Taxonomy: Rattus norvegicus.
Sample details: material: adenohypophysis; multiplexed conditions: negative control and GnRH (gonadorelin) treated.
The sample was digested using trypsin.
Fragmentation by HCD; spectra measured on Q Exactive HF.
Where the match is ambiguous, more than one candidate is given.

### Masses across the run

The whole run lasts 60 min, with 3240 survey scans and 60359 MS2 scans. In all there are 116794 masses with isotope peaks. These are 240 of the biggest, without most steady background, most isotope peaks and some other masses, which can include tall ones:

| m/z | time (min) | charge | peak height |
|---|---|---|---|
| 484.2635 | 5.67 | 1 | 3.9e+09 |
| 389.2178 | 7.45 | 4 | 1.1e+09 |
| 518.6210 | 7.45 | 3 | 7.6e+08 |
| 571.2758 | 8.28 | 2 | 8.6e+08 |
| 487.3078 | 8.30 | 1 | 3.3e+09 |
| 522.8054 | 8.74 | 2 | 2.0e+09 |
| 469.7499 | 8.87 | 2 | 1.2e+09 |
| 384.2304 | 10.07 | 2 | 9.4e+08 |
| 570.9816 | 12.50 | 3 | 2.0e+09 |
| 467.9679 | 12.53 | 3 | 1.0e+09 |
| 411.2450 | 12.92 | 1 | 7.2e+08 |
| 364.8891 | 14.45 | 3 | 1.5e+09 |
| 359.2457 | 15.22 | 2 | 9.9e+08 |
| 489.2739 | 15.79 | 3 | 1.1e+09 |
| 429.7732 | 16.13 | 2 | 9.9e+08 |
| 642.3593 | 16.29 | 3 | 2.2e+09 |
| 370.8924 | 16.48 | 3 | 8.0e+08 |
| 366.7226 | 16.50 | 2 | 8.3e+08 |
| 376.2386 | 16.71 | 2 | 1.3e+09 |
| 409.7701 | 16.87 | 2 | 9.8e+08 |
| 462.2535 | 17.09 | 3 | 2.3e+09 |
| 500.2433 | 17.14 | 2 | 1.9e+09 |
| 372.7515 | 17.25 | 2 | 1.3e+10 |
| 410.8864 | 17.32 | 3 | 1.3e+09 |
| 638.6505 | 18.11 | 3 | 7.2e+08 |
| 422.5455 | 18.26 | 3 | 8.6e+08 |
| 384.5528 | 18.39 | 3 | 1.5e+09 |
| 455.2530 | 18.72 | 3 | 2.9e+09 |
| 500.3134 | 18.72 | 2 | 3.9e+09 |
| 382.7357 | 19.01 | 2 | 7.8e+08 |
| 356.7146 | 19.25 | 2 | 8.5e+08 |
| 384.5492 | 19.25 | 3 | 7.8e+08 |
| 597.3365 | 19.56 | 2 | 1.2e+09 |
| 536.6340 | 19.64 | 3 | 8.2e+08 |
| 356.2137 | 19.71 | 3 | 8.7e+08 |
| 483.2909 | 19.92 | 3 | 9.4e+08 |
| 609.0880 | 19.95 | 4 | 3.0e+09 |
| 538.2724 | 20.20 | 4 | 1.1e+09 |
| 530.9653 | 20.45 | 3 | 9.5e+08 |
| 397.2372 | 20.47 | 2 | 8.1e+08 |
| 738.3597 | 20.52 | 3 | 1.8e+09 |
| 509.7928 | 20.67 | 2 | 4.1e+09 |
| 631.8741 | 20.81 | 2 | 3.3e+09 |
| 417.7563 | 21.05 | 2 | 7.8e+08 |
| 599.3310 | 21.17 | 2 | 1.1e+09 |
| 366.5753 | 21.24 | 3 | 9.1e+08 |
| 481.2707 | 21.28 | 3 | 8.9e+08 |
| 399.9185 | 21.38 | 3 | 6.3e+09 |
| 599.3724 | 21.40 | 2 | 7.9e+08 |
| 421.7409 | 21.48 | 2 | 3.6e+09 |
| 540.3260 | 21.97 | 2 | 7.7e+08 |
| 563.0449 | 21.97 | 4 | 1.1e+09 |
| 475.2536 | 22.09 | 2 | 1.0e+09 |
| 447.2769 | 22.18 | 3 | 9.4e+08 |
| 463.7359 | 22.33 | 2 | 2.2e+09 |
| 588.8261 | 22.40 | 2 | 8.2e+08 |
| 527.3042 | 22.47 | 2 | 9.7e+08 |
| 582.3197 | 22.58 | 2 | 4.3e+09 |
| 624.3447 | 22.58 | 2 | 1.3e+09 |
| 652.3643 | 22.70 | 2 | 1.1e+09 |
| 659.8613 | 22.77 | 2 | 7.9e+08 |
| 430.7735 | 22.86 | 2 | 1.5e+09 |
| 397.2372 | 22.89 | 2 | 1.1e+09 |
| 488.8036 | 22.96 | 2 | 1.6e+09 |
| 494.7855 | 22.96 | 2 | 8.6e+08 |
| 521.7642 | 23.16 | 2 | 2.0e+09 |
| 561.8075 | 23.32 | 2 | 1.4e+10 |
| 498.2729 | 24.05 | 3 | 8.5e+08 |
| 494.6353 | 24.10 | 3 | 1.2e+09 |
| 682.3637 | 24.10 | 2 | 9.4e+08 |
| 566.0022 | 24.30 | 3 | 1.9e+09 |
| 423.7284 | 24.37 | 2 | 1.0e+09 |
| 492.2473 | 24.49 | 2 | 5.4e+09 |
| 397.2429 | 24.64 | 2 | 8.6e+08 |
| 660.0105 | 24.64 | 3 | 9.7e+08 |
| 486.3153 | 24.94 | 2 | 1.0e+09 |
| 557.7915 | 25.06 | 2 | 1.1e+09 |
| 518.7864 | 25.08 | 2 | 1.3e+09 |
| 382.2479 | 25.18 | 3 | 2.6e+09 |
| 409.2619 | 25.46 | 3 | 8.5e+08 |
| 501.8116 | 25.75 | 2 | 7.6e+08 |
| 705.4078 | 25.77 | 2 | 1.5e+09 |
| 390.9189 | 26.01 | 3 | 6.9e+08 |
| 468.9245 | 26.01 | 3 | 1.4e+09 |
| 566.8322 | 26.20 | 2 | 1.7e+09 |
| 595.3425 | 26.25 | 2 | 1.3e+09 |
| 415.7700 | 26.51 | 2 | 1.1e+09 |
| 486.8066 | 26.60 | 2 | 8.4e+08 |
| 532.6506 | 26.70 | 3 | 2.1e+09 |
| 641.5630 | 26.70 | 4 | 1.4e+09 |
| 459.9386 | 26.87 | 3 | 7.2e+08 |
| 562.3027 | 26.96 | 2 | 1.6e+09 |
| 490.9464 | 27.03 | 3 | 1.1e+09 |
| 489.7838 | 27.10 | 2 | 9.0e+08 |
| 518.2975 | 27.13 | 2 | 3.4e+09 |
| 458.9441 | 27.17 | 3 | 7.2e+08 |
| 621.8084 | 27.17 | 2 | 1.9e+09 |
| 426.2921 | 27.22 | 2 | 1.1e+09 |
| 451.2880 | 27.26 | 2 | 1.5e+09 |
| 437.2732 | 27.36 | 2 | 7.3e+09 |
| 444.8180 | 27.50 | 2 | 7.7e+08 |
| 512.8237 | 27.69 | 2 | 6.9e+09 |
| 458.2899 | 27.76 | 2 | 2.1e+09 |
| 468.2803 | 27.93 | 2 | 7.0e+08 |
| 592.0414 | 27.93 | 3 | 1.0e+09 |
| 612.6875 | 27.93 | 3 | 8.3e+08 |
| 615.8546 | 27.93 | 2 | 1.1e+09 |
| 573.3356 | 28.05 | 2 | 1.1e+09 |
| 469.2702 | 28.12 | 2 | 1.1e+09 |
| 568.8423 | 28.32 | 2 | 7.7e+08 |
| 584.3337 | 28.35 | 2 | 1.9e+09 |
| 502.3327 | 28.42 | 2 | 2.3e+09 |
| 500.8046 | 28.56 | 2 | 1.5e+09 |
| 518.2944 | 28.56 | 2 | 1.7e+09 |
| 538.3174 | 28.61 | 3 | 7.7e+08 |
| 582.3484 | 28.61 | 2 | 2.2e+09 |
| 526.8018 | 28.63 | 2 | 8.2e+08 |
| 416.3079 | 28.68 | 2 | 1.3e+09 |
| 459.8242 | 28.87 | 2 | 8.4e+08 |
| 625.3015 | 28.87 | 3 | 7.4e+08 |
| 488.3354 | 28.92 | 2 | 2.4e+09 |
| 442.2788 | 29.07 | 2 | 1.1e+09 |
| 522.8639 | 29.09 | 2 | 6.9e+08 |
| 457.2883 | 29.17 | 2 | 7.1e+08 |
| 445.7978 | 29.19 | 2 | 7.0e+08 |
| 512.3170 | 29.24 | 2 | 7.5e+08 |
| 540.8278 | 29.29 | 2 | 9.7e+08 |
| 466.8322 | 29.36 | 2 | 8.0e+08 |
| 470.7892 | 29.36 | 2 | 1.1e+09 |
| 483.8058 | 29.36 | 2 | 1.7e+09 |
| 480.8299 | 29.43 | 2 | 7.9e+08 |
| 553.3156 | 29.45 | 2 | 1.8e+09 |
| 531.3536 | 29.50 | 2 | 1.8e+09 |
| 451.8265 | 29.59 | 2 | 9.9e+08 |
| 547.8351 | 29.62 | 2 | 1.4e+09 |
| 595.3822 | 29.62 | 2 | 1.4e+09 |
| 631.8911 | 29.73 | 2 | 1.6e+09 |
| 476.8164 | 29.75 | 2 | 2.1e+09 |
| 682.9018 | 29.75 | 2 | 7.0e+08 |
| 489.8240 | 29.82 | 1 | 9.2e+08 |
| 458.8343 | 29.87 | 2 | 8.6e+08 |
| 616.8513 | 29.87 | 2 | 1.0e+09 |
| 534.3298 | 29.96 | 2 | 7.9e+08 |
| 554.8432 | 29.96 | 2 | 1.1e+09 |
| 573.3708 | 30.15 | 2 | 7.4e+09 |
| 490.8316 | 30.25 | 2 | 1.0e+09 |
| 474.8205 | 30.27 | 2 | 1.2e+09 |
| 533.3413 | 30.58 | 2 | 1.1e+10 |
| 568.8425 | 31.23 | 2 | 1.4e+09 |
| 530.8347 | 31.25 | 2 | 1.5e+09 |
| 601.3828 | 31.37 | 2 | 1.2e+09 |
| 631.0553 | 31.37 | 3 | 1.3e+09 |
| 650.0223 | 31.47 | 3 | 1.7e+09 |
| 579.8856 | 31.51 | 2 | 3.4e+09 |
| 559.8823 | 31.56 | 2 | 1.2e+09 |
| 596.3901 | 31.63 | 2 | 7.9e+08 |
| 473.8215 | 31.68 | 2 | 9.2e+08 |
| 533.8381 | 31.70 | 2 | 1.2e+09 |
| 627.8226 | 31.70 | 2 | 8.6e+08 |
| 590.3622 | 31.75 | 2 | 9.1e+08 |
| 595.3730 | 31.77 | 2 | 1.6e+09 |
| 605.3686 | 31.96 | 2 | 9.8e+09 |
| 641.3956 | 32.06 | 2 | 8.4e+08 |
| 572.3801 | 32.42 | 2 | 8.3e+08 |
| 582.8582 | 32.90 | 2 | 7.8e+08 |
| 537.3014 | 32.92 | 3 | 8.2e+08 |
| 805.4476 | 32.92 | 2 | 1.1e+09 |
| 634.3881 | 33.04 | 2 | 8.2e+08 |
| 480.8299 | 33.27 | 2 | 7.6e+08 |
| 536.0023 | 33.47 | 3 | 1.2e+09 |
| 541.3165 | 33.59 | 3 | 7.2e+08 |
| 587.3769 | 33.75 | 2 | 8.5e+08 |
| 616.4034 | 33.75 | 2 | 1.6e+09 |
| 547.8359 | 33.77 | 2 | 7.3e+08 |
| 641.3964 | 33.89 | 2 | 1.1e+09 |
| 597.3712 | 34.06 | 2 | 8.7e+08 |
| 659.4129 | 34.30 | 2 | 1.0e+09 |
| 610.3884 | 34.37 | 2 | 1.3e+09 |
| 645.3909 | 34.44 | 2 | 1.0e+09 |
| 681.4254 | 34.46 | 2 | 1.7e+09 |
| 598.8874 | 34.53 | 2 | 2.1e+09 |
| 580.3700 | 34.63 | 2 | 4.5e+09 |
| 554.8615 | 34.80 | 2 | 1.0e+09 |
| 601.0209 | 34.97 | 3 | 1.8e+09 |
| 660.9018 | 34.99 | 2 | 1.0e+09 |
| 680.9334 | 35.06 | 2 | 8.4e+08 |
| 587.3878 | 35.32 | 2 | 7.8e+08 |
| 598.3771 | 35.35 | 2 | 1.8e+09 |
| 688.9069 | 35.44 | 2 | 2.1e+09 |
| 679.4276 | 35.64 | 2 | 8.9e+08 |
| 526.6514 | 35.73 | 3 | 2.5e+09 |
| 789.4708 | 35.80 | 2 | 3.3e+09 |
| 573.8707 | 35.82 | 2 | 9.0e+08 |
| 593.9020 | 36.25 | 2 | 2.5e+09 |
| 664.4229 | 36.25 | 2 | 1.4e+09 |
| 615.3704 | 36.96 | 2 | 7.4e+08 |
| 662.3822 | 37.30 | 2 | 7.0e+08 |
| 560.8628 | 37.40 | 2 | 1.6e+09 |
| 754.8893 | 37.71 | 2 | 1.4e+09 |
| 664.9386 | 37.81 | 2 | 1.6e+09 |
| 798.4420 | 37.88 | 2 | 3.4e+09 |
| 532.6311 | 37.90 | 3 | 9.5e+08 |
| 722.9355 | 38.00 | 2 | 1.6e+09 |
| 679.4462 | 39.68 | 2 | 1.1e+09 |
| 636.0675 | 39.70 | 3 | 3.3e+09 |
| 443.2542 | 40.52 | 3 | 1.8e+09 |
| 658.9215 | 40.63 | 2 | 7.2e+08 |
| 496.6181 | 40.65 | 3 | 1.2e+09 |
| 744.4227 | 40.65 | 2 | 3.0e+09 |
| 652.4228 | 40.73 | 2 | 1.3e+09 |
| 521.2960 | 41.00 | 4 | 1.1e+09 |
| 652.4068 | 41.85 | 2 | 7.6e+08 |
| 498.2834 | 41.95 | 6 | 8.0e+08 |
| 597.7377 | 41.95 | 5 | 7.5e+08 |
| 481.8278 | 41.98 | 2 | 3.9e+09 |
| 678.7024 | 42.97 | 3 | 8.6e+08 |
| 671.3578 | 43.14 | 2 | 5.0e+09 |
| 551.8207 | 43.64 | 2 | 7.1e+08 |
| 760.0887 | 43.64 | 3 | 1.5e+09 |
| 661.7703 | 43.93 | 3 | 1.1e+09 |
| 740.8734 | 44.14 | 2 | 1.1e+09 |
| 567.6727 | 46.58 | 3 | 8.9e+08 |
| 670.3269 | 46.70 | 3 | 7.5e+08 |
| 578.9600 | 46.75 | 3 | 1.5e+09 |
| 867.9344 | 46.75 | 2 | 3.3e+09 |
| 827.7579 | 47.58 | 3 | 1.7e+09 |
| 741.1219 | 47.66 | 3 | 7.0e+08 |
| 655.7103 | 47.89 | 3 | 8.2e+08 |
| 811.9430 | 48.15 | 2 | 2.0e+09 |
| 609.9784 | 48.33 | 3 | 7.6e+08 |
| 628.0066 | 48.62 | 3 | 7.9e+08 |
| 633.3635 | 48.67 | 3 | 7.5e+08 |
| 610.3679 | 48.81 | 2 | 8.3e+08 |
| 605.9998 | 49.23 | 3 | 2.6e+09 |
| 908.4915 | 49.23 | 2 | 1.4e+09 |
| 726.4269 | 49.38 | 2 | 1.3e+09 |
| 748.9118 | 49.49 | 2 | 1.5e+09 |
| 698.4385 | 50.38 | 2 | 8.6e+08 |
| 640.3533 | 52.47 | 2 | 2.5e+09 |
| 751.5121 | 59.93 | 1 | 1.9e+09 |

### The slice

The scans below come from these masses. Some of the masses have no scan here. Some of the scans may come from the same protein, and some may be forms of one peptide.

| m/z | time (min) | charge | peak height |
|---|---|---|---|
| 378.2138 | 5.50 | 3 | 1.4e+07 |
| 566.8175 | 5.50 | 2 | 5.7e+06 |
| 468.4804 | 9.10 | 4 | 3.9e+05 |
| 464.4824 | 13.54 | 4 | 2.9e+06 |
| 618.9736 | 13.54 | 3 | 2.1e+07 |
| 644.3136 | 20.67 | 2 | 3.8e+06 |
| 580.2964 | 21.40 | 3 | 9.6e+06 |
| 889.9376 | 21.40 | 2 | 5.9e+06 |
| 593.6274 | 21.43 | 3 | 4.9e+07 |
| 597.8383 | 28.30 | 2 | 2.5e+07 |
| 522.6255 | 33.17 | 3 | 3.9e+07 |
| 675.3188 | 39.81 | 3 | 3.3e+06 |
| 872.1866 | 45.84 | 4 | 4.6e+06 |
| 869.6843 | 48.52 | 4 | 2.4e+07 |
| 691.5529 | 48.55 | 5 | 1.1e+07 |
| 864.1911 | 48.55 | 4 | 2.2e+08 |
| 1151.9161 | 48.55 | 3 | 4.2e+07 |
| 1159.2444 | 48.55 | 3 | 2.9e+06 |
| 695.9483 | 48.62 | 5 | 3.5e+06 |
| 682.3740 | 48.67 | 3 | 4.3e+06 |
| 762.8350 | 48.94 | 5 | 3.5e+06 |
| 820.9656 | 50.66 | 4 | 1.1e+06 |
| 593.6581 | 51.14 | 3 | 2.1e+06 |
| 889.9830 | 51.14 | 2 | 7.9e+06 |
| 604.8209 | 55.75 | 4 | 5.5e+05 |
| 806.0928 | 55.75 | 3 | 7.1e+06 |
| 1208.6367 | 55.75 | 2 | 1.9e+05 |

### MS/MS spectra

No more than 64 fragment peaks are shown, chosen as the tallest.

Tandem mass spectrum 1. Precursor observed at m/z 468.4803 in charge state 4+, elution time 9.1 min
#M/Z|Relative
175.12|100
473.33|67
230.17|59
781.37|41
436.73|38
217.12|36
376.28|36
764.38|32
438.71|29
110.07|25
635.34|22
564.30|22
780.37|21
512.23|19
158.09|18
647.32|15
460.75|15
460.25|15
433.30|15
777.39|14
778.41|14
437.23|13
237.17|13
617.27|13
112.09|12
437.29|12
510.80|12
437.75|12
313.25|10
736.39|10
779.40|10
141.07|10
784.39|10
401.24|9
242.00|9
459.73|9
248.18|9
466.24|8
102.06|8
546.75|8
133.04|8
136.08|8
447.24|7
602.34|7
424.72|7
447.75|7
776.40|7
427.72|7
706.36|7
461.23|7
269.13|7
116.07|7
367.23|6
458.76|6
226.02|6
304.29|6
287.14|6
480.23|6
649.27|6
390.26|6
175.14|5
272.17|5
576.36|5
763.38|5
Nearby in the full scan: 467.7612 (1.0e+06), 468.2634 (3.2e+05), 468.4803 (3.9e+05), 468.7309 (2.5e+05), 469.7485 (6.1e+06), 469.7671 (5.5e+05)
Peptide call: (+229.16)-RSEC(+57.02)NM(+15.99)C(+57.02)NTPK(+229.16)
Match confidence: very strong, 99%
Fragment assignments:
376.28 → y1 +K(+229.16)
473.33 → y2 +P
237.17 → y2(2+)
438.71 → b5(2+)
512.23 → b6(2+) +M(+15.99)
649.27 → b8(2+) +C(+57.02)N
546.75 → y7-17(2+)
102.06 → E immonium
112.09 → R-17 immonium
133.04 → C(cam) immonium
230.17 → cleaved tag

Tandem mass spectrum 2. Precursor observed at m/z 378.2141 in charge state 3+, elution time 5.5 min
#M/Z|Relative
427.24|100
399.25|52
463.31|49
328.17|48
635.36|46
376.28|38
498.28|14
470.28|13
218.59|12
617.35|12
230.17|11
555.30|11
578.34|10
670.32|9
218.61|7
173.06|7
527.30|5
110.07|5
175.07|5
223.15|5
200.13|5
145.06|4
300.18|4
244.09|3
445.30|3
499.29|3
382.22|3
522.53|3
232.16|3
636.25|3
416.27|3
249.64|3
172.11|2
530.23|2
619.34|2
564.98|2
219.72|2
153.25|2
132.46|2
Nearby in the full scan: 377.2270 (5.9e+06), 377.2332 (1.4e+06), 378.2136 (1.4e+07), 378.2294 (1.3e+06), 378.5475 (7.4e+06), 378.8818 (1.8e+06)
Peptide call: RGNVAGDSK(+229.16)
Match confidence: very strong, 99%
Fragment assignments:
376.28 → y1 +K(+229.16)
463.31 → y2 +S
232.16 → y2(2+)
578.34 → y3 +D
635.36 → y4 +G
328.17 → b3 +RGN
427.24 → b4 +V
498.28 → b5 +A
249.64 → b5(2+)
555.30 → b6 +G
670.32 → b7 +D
445.30 → y2-18
223.15 → y2-18(2+)
617.35 → y4-18
300.18 → a3
399.25 → a4
470.28 → a5
527.30 → a6
145.06 → GD-28 internal
173.06 → GD internal
244.09 → AGD internal
230.17 → cleaved tag

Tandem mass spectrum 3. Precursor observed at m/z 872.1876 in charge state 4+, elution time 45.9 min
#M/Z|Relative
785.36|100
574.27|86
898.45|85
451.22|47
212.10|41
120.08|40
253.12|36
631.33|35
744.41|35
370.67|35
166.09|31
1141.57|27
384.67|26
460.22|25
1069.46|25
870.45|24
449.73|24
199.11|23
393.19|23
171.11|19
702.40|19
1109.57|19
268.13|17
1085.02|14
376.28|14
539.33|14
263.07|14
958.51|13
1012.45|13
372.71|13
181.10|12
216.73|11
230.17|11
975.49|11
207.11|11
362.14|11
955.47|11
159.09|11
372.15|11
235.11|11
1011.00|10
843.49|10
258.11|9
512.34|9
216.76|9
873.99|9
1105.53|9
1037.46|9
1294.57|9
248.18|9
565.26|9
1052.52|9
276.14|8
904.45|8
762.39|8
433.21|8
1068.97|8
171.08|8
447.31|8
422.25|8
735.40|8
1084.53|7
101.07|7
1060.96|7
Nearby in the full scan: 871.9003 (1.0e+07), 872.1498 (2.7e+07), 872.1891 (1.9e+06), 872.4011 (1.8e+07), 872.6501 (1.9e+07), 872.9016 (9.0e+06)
Peptide call: (+229.16)-SGDAAIVDM(+15.99)VPGK(+229.16)PM(+15.99)C(+57.02)VESFSDYPPLGR
Match confidence: strong, 90%
Fragment assignments:
539.33 → y5
702.40 → y6 +Y
904.45 → y8 +SD
1141.57 → y18(2+)
631.33 → b5
744.41 → b6 +I
843.49 → b7 +V
958.51 → b8 +D
1105.53 → b9 +M(+15.99)
1084.53 → y17-17(2+)
1109.57 → y18-64(2+)
120.08 → F immonium
230.17 → cleaved tag
1085.02 → y17-17(2+) iso1

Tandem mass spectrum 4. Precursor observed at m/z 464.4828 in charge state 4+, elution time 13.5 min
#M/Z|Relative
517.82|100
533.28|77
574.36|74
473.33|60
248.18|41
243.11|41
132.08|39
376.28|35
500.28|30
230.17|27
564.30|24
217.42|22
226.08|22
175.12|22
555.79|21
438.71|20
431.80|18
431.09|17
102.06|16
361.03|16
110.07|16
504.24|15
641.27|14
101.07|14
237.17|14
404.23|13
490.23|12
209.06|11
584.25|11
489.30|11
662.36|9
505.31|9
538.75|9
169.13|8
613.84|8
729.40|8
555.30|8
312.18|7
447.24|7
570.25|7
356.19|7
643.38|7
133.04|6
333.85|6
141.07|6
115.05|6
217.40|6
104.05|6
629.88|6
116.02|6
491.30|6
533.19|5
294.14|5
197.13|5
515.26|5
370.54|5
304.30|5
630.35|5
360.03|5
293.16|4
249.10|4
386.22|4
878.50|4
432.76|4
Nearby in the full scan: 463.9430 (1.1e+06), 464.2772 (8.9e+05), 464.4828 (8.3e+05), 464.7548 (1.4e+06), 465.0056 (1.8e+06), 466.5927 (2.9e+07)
Relative to scan 1, this peptide measures about 15.99 Da lighter. Shared peaks include that scan's b5(2+), y1, y2 and y2(2+). Shifted by that mass, divided by the ion's charge: scan 1's b6(2+) to 504.24, b8(2+) to 641.27.
Peptide call: (+229.16)-RSEC(+57.02)NMC(+57.02)NTPK(+229.16)
Match confidence: very strong, 99%
Fragment assignments:
376.28 → y1 +K(+229.16)
473.33 → y2 +P
237.17 → y2(2+)
438.71 → b5(2+)
504.24 → b6(2+) +M
584.25 → b7(2+) +C(+57.02)
641.27 → b8(2+) +N
293.16 → b3-17(2+)
102.06 → E immonium
104.05 → M immonium
133.04 → C(cam) immonium
230.17 → cleaved tag

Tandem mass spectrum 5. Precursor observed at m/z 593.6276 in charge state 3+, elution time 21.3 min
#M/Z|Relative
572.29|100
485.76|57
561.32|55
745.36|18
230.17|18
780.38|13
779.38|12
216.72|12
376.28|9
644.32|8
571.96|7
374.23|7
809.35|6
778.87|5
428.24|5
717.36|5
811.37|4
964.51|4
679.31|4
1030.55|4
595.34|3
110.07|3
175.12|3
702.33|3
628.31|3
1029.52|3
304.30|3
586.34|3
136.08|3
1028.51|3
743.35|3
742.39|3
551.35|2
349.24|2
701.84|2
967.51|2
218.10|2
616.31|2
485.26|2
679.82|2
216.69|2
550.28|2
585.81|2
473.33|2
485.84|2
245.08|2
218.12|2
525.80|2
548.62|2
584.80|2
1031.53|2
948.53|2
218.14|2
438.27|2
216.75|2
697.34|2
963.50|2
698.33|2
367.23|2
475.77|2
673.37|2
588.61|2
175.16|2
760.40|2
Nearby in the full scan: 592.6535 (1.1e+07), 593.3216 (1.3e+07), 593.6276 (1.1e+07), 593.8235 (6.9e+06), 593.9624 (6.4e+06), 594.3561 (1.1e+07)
Peptide call: not identified

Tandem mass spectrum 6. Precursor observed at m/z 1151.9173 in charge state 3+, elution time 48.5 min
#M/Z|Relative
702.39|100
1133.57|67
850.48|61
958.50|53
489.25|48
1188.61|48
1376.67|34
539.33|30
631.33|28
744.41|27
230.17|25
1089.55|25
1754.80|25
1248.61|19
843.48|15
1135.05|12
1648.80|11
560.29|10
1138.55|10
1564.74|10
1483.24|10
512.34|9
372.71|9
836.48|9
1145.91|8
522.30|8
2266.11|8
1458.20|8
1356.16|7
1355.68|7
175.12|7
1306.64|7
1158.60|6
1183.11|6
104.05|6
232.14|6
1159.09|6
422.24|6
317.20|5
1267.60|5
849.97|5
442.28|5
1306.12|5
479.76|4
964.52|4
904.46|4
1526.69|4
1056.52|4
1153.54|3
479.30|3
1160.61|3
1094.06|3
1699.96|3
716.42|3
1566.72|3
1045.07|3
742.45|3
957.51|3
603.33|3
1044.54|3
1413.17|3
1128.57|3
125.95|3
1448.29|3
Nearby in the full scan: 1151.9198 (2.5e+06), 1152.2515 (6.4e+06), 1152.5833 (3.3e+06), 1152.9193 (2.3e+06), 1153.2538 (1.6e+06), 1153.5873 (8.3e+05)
Relative to scan 3, the neutral mass is about 31.99 Da lighter. Shared peaks include scan 3's b5, b6, b7, b8, y5, y6 and y8.
Peptide call: (+229.16)-SGDAAIVDMVPGK(+229.16)PMC(+57.02)VESFSDYPPLGR
Match confidence: very strong, 99%
Fragment assignments:
175.12 → y1 +R
232.14 → y2 +G
442.28 → y4 +PL
539.33 → y5 +P
702.39 → y6 +Y
904.46 → y8 +SD
1138.55 → y10 +SF
1267.60 → y11 +E
1526.69 → y13 +C(+57.02)V
1754.80 → y15 +PM
1056.52 → y16(2+) +K(+229.16)
2266.11 → y18 +PG
1133.57 → y18(2+)
1183.11 → y19(2+) +V
1248.61 → y20(2+) +M
1306.12 → y21(2+) +D
1355.68 → y22(2+) +V
1483.24 → y25(2+) +AAI
317.20 → b1 +(+229.16)-S
489.25 → b3 +GD
560.29 → b4 +A
631.33 → b5 +A
744.41 → b6 +I
843.48 → b7 +V
958.50 → b8 +D
1089.55 → b9 +M
1188.61 → b10 +V
1699.96 → b13 +PGK(+229.16)
850.48 → b13(2+)
964.52 → b15(2+) +PM
1044.54 → b16(2+) +C(+57.02)
1094.06 → b17(2+) +V
1158.60 → b18(2+) +E
1376.67 → b22(2+)
1458.20 → b23(2+) +Y
522.30 → y5-17
603.33 → a5
716.42 → a6
1145.91 → precursor-18(3+)
512.34 → PGK(+229.16) internal
104.05 → M immonium
230.17 → cleaved tag

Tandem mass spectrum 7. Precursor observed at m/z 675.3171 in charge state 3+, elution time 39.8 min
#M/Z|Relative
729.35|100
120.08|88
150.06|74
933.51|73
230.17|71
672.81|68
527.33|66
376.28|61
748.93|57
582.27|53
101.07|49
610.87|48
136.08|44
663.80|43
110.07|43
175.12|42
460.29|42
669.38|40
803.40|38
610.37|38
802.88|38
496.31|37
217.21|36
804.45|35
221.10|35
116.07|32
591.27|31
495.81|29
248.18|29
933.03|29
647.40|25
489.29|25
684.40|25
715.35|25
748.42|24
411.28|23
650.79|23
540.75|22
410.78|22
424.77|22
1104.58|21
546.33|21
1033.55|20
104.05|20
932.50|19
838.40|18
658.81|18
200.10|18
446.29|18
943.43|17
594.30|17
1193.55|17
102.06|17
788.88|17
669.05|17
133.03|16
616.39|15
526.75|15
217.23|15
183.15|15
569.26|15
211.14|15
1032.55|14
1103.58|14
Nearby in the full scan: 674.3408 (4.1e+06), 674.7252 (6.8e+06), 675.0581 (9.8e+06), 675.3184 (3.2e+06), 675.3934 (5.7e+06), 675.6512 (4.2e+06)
Peptide call: (+229.16)-MVC(+57.02)HGEHTYLFAQAM
Match confidence: very strong, 99%
Fragment assignments:
150.06 → y1 +M
221.10 → y2 +A
943.43 → b6
540.75 → b7(2+) +H
591.27 → b8(2+) +T
672.81 → b9(2+) +Y
729.35 → b10(2+) +L
802.88 → b11(2+) +F
838.40 → b12(2+) +A
582.27 → b8-18(2+)
663.80 → b9-18(2+)
101.07 → Q immonium
102.06 → E immonium
104.05 → M immonium
110.07 → H immonium
120.08 → F immonium
136.08 → Y immonium
230.17 → cleaved tag

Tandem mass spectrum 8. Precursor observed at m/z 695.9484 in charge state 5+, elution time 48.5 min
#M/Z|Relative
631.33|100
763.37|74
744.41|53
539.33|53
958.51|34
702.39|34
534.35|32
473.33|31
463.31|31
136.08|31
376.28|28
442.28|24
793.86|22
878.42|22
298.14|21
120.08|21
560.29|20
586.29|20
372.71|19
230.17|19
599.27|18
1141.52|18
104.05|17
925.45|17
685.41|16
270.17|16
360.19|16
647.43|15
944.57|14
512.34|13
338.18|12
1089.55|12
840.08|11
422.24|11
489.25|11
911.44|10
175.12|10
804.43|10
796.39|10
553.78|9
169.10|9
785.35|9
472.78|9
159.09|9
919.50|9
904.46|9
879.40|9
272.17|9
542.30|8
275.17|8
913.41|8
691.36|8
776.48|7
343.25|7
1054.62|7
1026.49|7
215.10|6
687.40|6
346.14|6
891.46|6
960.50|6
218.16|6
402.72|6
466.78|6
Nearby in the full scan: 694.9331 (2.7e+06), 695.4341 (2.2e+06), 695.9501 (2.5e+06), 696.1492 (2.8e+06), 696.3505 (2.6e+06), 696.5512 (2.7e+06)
Peptide call: (+229.16)-SGDAAIVDMVPGK(+229.16)PMC(+57.02)VESFSDYPPLGR and a sodium ion in place of a proton (+21.982 Da), position not fixed by the fragments
Match confidence: weak, 40%
Fragment assignments:
175.12 → y1 +R
442.28 → y4 +PLG
539.33 → y5 +P
270.17 → y5(2+)
702.39 → y6 +Y
904.46 → y8 +SD
763.37 → y18(3+)
796.39 → y19(3+) +V
840.08 → y20(3+) +M
878.42 → y21(3+) +D
911.44 → y22(3+) +V
489.25 → b3 +(+229.16)-SGD
560.29 → b4 +A
631.33 → b5 +A
744.41 → b6 +I
958.51 → b8 +VD
1089.55 → b9 +M
215.10 → VD internal
512.34 → PGK(+229.16) internal
104.05 → M immonium
120.08 → F immonium
136.08 → Y immonium
230.17 → cleaved tag

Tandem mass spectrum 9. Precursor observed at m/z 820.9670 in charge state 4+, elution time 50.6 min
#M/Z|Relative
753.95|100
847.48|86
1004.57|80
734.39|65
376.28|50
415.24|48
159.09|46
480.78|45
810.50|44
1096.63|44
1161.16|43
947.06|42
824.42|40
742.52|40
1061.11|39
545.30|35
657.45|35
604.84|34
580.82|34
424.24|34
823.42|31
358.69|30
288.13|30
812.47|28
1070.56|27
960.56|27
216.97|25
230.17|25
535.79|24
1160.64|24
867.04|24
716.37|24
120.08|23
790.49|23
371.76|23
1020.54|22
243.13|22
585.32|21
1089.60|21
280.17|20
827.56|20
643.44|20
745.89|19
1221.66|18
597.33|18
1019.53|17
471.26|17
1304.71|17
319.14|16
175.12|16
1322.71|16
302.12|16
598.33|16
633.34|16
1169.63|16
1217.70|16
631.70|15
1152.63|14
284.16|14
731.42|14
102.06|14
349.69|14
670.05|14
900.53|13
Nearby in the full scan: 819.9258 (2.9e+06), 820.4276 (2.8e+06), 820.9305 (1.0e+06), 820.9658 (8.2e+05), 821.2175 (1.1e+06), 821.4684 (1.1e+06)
Peptide call: (+229.16)-SASGTTLLEALDC(+57.02)ILPPTRPTDK(+229.16)PLR
Match confidence: very strong, 99%
Fragment assignments:
175.12 → y1 +R
742.52 → y4 +K(+229.16)PL
371.76 → y4(2+)
753.95 → y11(2+)
810.50 → y12(2+) +L
867.04 → y13(2+) +I
947.06 → y14(2+) +C(+57.02)
631.70 → y14(3+)
1004.57 → y15(2+) +D
670.05 → y15(3+)
1061.11 → y16(2+) +L
1096.63 → y17(2+) +A
731.42 → y17(3+)
1161.16 → y18(2+) +E
1217.70 → y19(2+) +L
633.34 → b5
734.39 → b6 +T
847.48 → b7 +L
960.56 → b8 +L
1089.60 → b9 +E
1160.64 → b10 +A
1152.63 → y18-17(2+)
716.37 → b6-18
243.13 → LE internal
102.06 → E immonium
230.17 → cleaved tag

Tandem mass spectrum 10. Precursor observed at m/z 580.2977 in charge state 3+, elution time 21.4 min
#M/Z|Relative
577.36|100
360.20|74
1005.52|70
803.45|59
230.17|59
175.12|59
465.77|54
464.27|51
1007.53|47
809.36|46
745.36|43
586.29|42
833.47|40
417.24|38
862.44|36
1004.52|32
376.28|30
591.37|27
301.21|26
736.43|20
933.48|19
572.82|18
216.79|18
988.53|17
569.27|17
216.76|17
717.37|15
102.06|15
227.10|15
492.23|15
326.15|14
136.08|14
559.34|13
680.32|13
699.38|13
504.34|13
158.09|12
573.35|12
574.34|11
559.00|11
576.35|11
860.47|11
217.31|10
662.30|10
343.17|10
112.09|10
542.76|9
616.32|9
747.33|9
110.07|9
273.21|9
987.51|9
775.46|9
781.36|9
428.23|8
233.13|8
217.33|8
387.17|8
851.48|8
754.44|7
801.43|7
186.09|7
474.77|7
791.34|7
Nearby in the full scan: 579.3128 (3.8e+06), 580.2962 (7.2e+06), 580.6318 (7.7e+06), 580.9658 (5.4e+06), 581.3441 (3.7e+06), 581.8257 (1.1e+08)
Peptide call: no reliable match

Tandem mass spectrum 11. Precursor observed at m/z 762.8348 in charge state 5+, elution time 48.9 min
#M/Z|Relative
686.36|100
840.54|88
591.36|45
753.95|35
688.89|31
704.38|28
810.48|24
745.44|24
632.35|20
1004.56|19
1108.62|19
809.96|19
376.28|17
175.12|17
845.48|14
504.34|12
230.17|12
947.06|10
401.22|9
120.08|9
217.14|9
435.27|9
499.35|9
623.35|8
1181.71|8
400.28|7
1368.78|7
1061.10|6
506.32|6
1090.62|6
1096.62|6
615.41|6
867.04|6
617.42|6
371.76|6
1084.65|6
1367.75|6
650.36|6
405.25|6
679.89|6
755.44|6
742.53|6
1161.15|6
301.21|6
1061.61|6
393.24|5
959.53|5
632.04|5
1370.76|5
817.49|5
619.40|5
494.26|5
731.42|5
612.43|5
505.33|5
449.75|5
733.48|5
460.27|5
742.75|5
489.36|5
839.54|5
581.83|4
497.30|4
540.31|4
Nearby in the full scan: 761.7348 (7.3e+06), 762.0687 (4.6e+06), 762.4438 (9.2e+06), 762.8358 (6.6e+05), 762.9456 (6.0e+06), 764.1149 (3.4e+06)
Compared with scan 9, the neutral mass is about 529.30 Da heavier. The peaks in common include scan 9's y11(2+), y12(2+), y13(2+), y14(2+), y16(2+), y17(2+), y17(3+) and y18(2+).
Peptide call: (+229.16)-K(+229.16)DGSASGTTLLEALDC(+57.02)ILPPTRPTDK(+229.16)PLR
Match confidence: very strong, 99%
Fragment assignments:
175.12 → y1 +R
371.76 → y4(2+) +K(+229.16)PL
753.95 → y11(2+)
810.48 → y12(2+) +L
867.04 → y13(2+) +I
947.06 → y14(2+) +C(+57.02)
1061.10 → y16(2+) +LD
1096.62 → y17(2+) +A
731.42 → y17(3+)
1161.15 → y18(2+) +E
1004.56 → b6
1061.61 → b7 +G
581.83 → b8(2+) +T
632.35 → b9(2+) +T
688.89 → b10(2+) +L
745.44 → b11(2+) +L
809.96 → b12(2+) +E
845.48 → b13(2+) +A
959.53 → b15(2+) +LD
839.54 → y5-18
623.35 → b9-18(2+)
679.89 → b10-18(2+)
650.36 → PPTRPT internal
230.17 → cleaved tag
Probably mixed in: (+229.16)-DVPYPPPLPPAVEAIQK(+229.16) [z=3] - y1 376.28, y2 504.34, y3 617.42, b4 704.38, y8 1084.65, b8 1108.62, y9 1181.71

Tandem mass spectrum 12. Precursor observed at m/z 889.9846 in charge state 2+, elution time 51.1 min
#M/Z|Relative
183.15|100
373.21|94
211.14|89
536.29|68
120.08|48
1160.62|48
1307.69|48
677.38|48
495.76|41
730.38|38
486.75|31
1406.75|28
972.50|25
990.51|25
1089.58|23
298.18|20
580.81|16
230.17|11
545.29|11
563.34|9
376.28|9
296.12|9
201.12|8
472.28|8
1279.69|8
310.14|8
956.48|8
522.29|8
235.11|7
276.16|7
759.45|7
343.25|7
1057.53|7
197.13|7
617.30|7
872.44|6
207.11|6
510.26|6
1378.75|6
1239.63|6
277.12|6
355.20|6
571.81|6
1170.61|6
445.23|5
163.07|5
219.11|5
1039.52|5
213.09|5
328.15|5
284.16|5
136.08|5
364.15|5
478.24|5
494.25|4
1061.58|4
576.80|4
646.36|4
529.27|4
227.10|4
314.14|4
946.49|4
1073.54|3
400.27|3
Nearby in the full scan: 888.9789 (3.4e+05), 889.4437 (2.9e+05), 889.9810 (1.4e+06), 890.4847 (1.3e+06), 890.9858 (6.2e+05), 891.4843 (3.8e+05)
Peptide call: (+229.16)-IGYNPDTVAFVPISG
Match confidence: very strong, 99%
Fragment assignments:
163.07 → y2 +SG
276.16 → y3 +I
373.21 → y4 +P
472.28 → y5 +V
343.25 → b1 +(+229.16)-I
400.27 → b2 +G
563.34 → b3 +Y
677.38 → b4 +N
990.51 → b7 +PDT
1089.58 → b8 +V
1160.62 → b9 +A
1307.69 → b10 +F
1406.75 → b11 +V
355.20 → y4-18
872.44 → b6-17
972.50 → b7-18
1061.58 → a8
1279.69 → a10
1378.75 → a11
183.15 → PI-28 internal
197.13 → VP internal
201.12 → TV internal
211.14 → PI internal
213.09 → PD internal
219.11 → AF internal
296.12 → PDT-18 internal
298.18 → PIS internal
314.14 → PDT internal
120.08 → F immonium
136.08 → Y immonium
230.17 → cleaved tag

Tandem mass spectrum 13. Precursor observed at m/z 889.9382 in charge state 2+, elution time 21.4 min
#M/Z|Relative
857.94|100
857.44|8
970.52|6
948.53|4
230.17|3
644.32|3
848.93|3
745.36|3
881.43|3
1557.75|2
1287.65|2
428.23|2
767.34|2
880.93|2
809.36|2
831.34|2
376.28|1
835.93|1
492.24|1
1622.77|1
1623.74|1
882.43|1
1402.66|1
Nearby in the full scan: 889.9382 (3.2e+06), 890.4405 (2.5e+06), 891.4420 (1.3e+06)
Peptide call: (+229.16)-M(+15.99)DSTEPPYSQK(+229.16), carrying a sodium ion in place of a proton (+21.982 Da) at an undetermined site
Match confidence: weak, 40%
Fragment assignments:
376.28 → y1 +K(+229.16)
948.53 → y6
1287.65 → y9 +STE(+21.98)
644.32 → y9(2+)
1402.66 → y10 +D
492.24 → b2 +(+229.16)-M(+15.99)D
831.34 → b5 +STE(+21.98)
428.23 → b2-64
767.34 → b5-64
857.94 → precursor-64(2+)
880.93 → precursor-18(2+)
881.43 → precursor-17(2+)
230.17 → cleaved tag

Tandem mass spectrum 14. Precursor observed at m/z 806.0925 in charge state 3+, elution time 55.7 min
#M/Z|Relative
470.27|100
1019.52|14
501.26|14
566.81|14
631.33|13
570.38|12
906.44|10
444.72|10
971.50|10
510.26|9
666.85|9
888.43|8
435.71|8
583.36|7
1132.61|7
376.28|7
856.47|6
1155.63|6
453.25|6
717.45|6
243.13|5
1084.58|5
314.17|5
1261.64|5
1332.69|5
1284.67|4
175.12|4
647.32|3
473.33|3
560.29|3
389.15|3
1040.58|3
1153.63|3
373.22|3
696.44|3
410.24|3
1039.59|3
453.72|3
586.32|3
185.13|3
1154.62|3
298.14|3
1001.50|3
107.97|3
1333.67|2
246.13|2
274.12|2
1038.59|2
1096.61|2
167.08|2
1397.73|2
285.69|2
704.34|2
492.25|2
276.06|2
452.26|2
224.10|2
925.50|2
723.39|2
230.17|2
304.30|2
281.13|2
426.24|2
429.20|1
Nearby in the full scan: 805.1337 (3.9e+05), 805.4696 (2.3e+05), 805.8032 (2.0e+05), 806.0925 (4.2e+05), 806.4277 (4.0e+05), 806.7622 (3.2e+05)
Peptide call: (+229.16)-DGSASGTTLLEALDC(+57.02)ILPPTR
Match confidence: very strong, 99%
Fragment assignments:
175.12 → y1 +R
373.22 → y3 +PT
470.27 → y4 +P
583.36 → y5 +L
696.44 → y6 +I
856.47 → y7 +C(+57.02)
971.50 → y8 +D
1084.58 → y9 +L
1155.63 → y10 +A
1284.67 → y11 +E
560.29 → b4
647.32 → b5 +S
704.34 → b6 +G
906.44 → b8 +TT
1019.52 → b9 +L
1132.61 → b10 +L
1261.64 → b11 +E
1332.69 → b12 +A
452.26 → y4-18
453.25 → y4-17
888.43 → b8-18
1001.50 → b9-18
185.13 → AL internal
243.13 → LE internal
246.13 → C(+57.02)I-28 internal
274.12 → C(+57.02)I internal
276.06 → DC(+57.02) internal
314.17 → LEA internal
389.15 → LDC(+57.02) internal
429.20 → EALD internal
230.17 → cleaved tag

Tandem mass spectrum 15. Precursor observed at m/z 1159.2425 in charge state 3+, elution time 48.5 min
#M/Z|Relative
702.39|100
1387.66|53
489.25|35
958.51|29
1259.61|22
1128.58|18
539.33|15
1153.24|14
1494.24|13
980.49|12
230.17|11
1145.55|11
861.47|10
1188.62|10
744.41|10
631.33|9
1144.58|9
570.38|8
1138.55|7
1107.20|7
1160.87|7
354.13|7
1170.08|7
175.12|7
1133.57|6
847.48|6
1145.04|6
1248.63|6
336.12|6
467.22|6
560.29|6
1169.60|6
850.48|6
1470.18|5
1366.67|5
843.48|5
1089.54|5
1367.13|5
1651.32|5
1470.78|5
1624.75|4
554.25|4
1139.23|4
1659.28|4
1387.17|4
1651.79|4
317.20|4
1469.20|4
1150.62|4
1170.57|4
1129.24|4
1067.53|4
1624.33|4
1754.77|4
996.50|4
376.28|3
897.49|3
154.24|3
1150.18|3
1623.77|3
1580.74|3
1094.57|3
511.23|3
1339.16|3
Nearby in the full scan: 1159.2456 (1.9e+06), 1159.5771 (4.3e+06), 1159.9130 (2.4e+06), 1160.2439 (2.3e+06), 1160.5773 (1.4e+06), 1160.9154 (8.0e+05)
Peptide call: no reliable match

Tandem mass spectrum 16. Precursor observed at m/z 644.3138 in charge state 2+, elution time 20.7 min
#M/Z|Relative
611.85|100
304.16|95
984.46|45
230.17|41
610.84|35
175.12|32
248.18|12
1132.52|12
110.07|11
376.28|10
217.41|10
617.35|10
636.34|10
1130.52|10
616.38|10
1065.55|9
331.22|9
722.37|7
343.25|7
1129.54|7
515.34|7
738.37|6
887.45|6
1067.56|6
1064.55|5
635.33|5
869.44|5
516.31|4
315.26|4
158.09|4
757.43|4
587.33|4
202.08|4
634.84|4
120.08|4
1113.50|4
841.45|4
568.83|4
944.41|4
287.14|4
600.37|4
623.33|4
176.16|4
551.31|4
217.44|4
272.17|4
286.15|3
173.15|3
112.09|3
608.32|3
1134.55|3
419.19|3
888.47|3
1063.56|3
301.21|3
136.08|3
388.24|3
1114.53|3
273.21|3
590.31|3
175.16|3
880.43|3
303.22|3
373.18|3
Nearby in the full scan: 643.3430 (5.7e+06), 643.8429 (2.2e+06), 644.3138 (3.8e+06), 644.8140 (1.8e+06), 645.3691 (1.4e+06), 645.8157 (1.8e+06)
Peptide call: (+229.16)-TGYGGGFN(+0.98)ER
Match confidence: very strong, 99%
Fragment assignments:
175.12 → y1 +R
304.16 → y2 +E
419.19 → y3 +N(+0.98)
331.22 → b1 +(+229.16)-T
388.24 → b2 +G
551.31 → b3 +Y
608.32 → b4 +G
722.37 → b6 +GG
869.44 → b7 +F
984.46 → b8 +N(+0.98)
1113.50 → b9 +E
158.09 → y1-17
286.15 → y2-18
287.14 → y2-17
303.22 → a1
112.09 → R-17 immonium
120.08 → F immonium
136.08 → Y immonium
230.17 → cleaved tag

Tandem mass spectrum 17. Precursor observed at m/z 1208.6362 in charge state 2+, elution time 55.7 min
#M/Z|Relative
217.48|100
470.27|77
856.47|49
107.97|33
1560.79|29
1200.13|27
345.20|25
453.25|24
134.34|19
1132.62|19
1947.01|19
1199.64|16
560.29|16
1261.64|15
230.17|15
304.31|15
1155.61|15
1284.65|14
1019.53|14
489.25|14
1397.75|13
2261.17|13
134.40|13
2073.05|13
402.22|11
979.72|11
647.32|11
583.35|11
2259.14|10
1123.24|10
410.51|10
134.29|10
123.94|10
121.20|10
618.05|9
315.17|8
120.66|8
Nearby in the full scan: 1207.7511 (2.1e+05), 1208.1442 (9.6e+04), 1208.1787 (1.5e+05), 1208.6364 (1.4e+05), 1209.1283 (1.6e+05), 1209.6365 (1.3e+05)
The same neutral mass as scan 14, in a different charge state and at about the same time. Shared peaks include scan 14's b9, b10, b11, y4, y5, y7, y10 and y11.
Peptide call: (+229.16)-DGSASGTTLLEALDC(+57.02)ILPPTR
Match confidence: very strong, 99%
Fragment assignments:
470.27 → y4
583.35 → y5 +L
856.47 → y7 +C(+57.02)I
1155.61 → y10 +ALD
1284.65 → y11 +E
1397.75 → y12 +L
345.20 → b1 +(+229.16)-D
402.22 → b2 +G
489.25 → b3 +S
560.29 → b4 +A
647.32 → b5 +S
1019.53 → b9
1132.62 → b10 +L
1261.64 → b11 +E
1560.79 → b14 +ALD
1947.01 → b17 +C(+57.02)IL
453.25 → y4-17
1199.64 → precursor-18(2+)
1200.13 → precursor-17(2+)
230.17 → cleaved tag

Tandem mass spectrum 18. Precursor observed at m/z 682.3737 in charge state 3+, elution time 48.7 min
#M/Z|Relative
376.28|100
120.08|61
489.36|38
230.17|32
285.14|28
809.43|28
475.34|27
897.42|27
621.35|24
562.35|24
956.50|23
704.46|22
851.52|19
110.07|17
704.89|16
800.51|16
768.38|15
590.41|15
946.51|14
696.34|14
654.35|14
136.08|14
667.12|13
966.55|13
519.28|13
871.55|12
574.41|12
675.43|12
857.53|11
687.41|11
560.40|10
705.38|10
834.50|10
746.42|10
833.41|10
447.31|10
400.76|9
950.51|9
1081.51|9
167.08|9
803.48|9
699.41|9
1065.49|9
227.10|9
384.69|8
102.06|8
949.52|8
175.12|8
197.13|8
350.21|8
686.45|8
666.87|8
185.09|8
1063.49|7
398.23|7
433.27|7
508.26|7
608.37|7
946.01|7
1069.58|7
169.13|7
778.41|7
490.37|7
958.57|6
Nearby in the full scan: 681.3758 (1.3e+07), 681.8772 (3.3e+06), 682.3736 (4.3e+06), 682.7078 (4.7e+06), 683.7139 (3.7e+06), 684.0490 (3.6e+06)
Peptide call: (+229.16)-DYIM(+15.99)EPSIFNTLK(+229.16)
Match confidence: very strong, 99%
Fragment assignments:
376.28 → y1 +K(+229.16)
489.36 → y2 +L
590.41 → y3 +T
851.52 → y5 +FN
508.26 → b2 +(+229.16)-DY
621.35 → b3 +I
768.38 → b4 +M(+15.99)
897.42 → b5 +E
1081.51 → b7 +PS
686.45 → y4-18
834.50 → y5-17
1063.49 → b7-18
102.06 → E immonium
120.08 → F immonium
136.08 → Y immonium
230.17 → cleaved tag

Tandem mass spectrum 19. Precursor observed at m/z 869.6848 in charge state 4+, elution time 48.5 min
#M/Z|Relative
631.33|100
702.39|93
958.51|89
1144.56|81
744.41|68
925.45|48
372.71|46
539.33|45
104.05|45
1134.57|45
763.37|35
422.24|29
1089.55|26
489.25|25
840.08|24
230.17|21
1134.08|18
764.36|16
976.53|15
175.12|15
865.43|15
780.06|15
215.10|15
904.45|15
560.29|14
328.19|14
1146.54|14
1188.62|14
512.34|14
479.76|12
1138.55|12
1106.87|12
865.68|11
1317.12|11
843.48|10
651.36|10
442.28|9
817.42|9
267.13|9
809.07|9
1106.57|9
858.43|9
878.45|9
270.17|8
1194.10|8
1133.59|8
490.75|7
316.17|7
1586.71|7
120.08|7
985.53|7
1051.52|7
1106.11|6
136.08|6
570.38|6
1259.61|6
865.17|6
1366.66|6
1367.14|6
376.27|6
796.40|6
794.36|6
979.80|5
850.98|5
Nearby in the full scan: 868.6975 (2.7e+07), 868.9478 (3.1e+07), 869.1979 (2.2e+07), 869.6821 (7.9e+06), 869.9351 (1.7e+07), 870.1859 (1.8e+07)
Relative to scan 6, the neutral mass is about 21.98 Da heavier. The peaks in common include that scan's b9, b10, y1, y4, y5, y6, y8 and y10. Shifted by that mass, divided by the ion's charge: scan 6's y18(2+) to 1144.56, y19(2+) to 1194.10, y20(2+) to 1259.61, y21(2+) to 1317.12, y22(2+) to 1366.66.
Peptide call: (+229.16)-SGDAAIVDMVPGK(+229.16)PMC(+57.02)VESFSDYPPLGR with a sodium ion in place of a proton (+21.982 Da); the site is not settled
Match confidence: strong, 90%
Fragment assignments:
175.12 → y1 +R
442.28 → y4 +PLG
539.33 → y5 +P
270.17 → y5(2+)
702.39 → y6 +Y
817.42 → y7 +D
904.45 → y8 +S
1051.52 → y9 +F
1138.55 → y10 +S
1144.56 → y18(2+)
763.37 → y18(3+)
1194.10 → y19(2+) +V
796.40 → y19(3+)
1259.61 → y20(2+) +M
840.08 → y20(3+)
1317.12 → y21(2+) +D
1366.66 → y22(2+) +V
489.25 → b3 +(+229.16)-SGD
560.29 → b4 +A
631.33 → b5 +A
744.41 → b6 +I
843.48 → b7 +V
958.51 → b8 +D
1089.55 → b9 +M
1188.62 → b10 +V
865.17 → precursor-18(4+)
865.43 → precursor-17(4+)
215.10 → VD internal
328.19 → IVD internal
512.34 → PGK(+229.16) internal
104.05 → M immonium
120.08 → F immonium
136.08 → Y immonium
230.17 → cleaved tag
865.68 → precursor-17(4+) iso1

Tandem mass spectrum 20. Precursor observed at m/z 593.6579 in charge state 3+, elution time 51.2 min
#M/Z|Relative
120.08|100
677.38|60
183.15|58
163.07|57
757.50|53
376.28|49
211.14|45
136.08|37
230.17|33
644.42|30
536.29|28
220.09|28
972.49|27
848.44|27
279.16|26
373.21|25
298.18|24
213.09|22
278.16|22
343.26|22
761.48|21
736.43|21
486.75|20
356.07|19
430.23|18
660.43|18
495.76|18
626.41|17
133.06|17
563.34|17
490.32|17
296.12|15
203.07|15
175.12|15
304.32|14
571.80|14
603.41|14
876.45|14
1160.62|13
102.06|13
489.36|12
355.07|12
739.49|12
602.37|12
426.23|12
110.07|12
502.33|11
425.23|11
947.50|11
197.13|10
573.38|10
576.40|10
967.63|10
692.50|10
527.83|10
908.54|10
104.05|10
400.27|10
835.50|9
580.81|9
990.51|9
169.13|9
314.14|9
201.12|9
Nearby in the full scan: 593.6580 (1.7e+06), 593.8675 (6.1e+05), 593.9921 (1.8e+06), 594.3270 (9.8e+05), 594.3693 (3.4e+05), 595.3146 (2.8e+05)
Same neutral mass as scan 12, at another charge and at about the same time. Recurring here: that scan's b1, b2, b3, b4, b7, b9, y2 and y4.
Peptide call: (+229.16)-IGYNPDTVAFVPISG
Match confidence: very strong, 99%
Fragment assignments:
163.07 → y2 +SG
373.21 → y4 +PI
343.26 → b1 +(+229.16)-I
400.27 → b2 +G
563.34 → b3 +Y
677.38 → b4 +N
990.51 → b7 +PDT
1160.62 → b9 +VA
972.49 → b7-18
296.12 → PDT-18 internal
298.18 → PIS internal
314.14 → PDT internal
120.08 → F immonium
136.08 → Y immonium
230.17 → cleaved tag

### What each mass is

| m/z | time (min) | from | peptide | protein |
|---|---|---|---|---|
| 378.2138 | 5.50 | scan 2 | RGNVAGDSK(+229.16) | Eef1a1 |
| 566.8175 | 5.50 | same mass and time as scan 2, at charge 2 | RGNVAGDSK(+229.16) | Eef1a1 |
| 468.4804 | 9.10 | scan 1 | (+229.16)-RSEC(+57.02)NM(+15.99)C(+57.02)NTPK(+229.16) | Zranb2 |
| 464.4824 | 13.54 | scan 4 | (+229.16)-RSEC(+57.02)NMC(+57.02)NTPK(+229.16) | Zranb2 |
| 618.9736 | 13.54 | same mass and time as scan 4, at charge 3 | (+229.16)-RSEC(+57.02)NMC(+57.02)NTPK(+229.16) | Zranb2 |
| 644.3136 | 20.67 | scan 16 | (+229.16)-TGYGGGFN(+0.98)ER | Zranb2 |
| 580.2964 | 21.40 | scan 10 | unassigned | - |
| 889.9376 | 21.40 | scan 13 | (+229.16)-M(+15.99)DSTEPPYSQK(+229.16) + a sodium ion in place of a proton (+21.982 Da) (site open) (only a guess) | Eef1a1, if the peptide is right |
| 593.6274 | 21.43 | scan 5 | unassigned | - |
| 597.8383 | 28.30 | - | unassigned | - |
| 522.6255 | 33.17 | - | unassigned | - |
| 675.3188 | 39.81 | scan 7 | (+229.16)-MVC(+57.02)HGEHTYLFAQAM | Nelfcd |
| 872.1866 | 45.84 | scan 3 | (+229.16)-SGDAAIVDM(+15.99)VPGK(+229.16)PM(+15.99)C(+57.02)VESFSDYPPLGR | Eef1a1 |
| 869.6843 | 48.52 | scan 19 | (+229.16)-SGDAAIVDMVPGK(+229.16)PMC(+57.02)VESFSDYPPLGR plus a sodium ion in place of a proton (+21.982 Da), site not determined | Eef1a1 |
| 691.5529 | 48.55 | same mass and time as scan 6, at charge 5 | (+229.16)-SGDAAIVDMVPGK(+229.16)PMC(+57.02)VESFSDYPPLGR | Eef1a1 |
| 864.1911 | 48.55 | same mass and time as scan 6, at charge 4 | (+229.16)-SGDAAIVDMVPGK(+229.16)PMC(+57.02)VESFSDYPPLGR | Eef1a1 |
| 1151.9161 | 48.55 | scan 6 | (+229.16)-SGDAAIVDMVPGK(+229.16)PMC(+57.02)VESFSDYPPLGR | Eef1a1 |
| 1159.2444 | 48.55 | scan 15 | unassigned | - |
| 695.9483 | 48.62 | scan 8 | (+229.16)-SGDAAIVDMVPGK(+229.16)PMC(+57.02)VESFSDYPPLGR + a sodium ion in place of a proton (+21.982 Da) (site open) (only a guess) | Eef1a1, if the peptide is right |
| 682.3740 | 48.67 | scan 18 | (+229.16)-DYIM(+15.99)EPSIFNTLK(+229.16) | Nelfcd |
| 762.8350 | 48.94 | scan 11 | (+229.16)-K(+229.16)DGSASGTTLLEALDC(+57.02)ILPPTRPTDK(+229.16)PLR | Eef1a1 |
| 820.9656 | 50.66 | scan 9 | (+229.16)-SASGTTLLEALDC(+57.02)ILPPTRPTDK(+229.16)PLR | Eef1a1 |
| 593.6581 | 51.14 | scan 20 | (+229.16)-IGYNPDTVAFVPISG | Eef1a1 |
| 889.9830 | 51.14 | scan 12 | (+229.16)-IGYNPDTVAFVPISG | Eef1a1 |
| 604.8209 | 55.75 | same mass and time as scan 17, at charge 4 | (+229.16)-DGSASGTTLLEALDC(+57.02)ILPPTR | Eef1a1 |
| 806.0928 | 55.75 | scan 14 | (+229.16)-DGSASGTTLLEALDC(+57.02)ILPPTR | Eef1a1 |
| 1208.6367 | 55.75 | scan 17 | (+229.16)-DGSASGTTLLEALDC(+57.02)ILPPTR | Eef1a1 |

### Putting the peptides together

- Scans 1, 4 and 16: 2 peptides of Zinc finger Ran-binding domain-containing protein 2 (Zranb2, O35986). These scans cover residues 82-92 and 100-109 of its 330 residues.
- Scans 2, 3, 6, 9, 11, 12, 14, 17, 19 and 20: 6 peptides of Elongation factor 1-alpha 1 (Eef1a1, P62630). These scans cover residues 181-195, 219-247, 322-330 and 396-423 of its 462 residues. Scans 8 and 13 may belong here too.
- Scans 7 and 18: 2 peptides of Negative elongation factor complex member C/D (Nelfcd, A0A8I6B5Y3). These scans cover residues 56-68 and 231-245 of its 591 residues.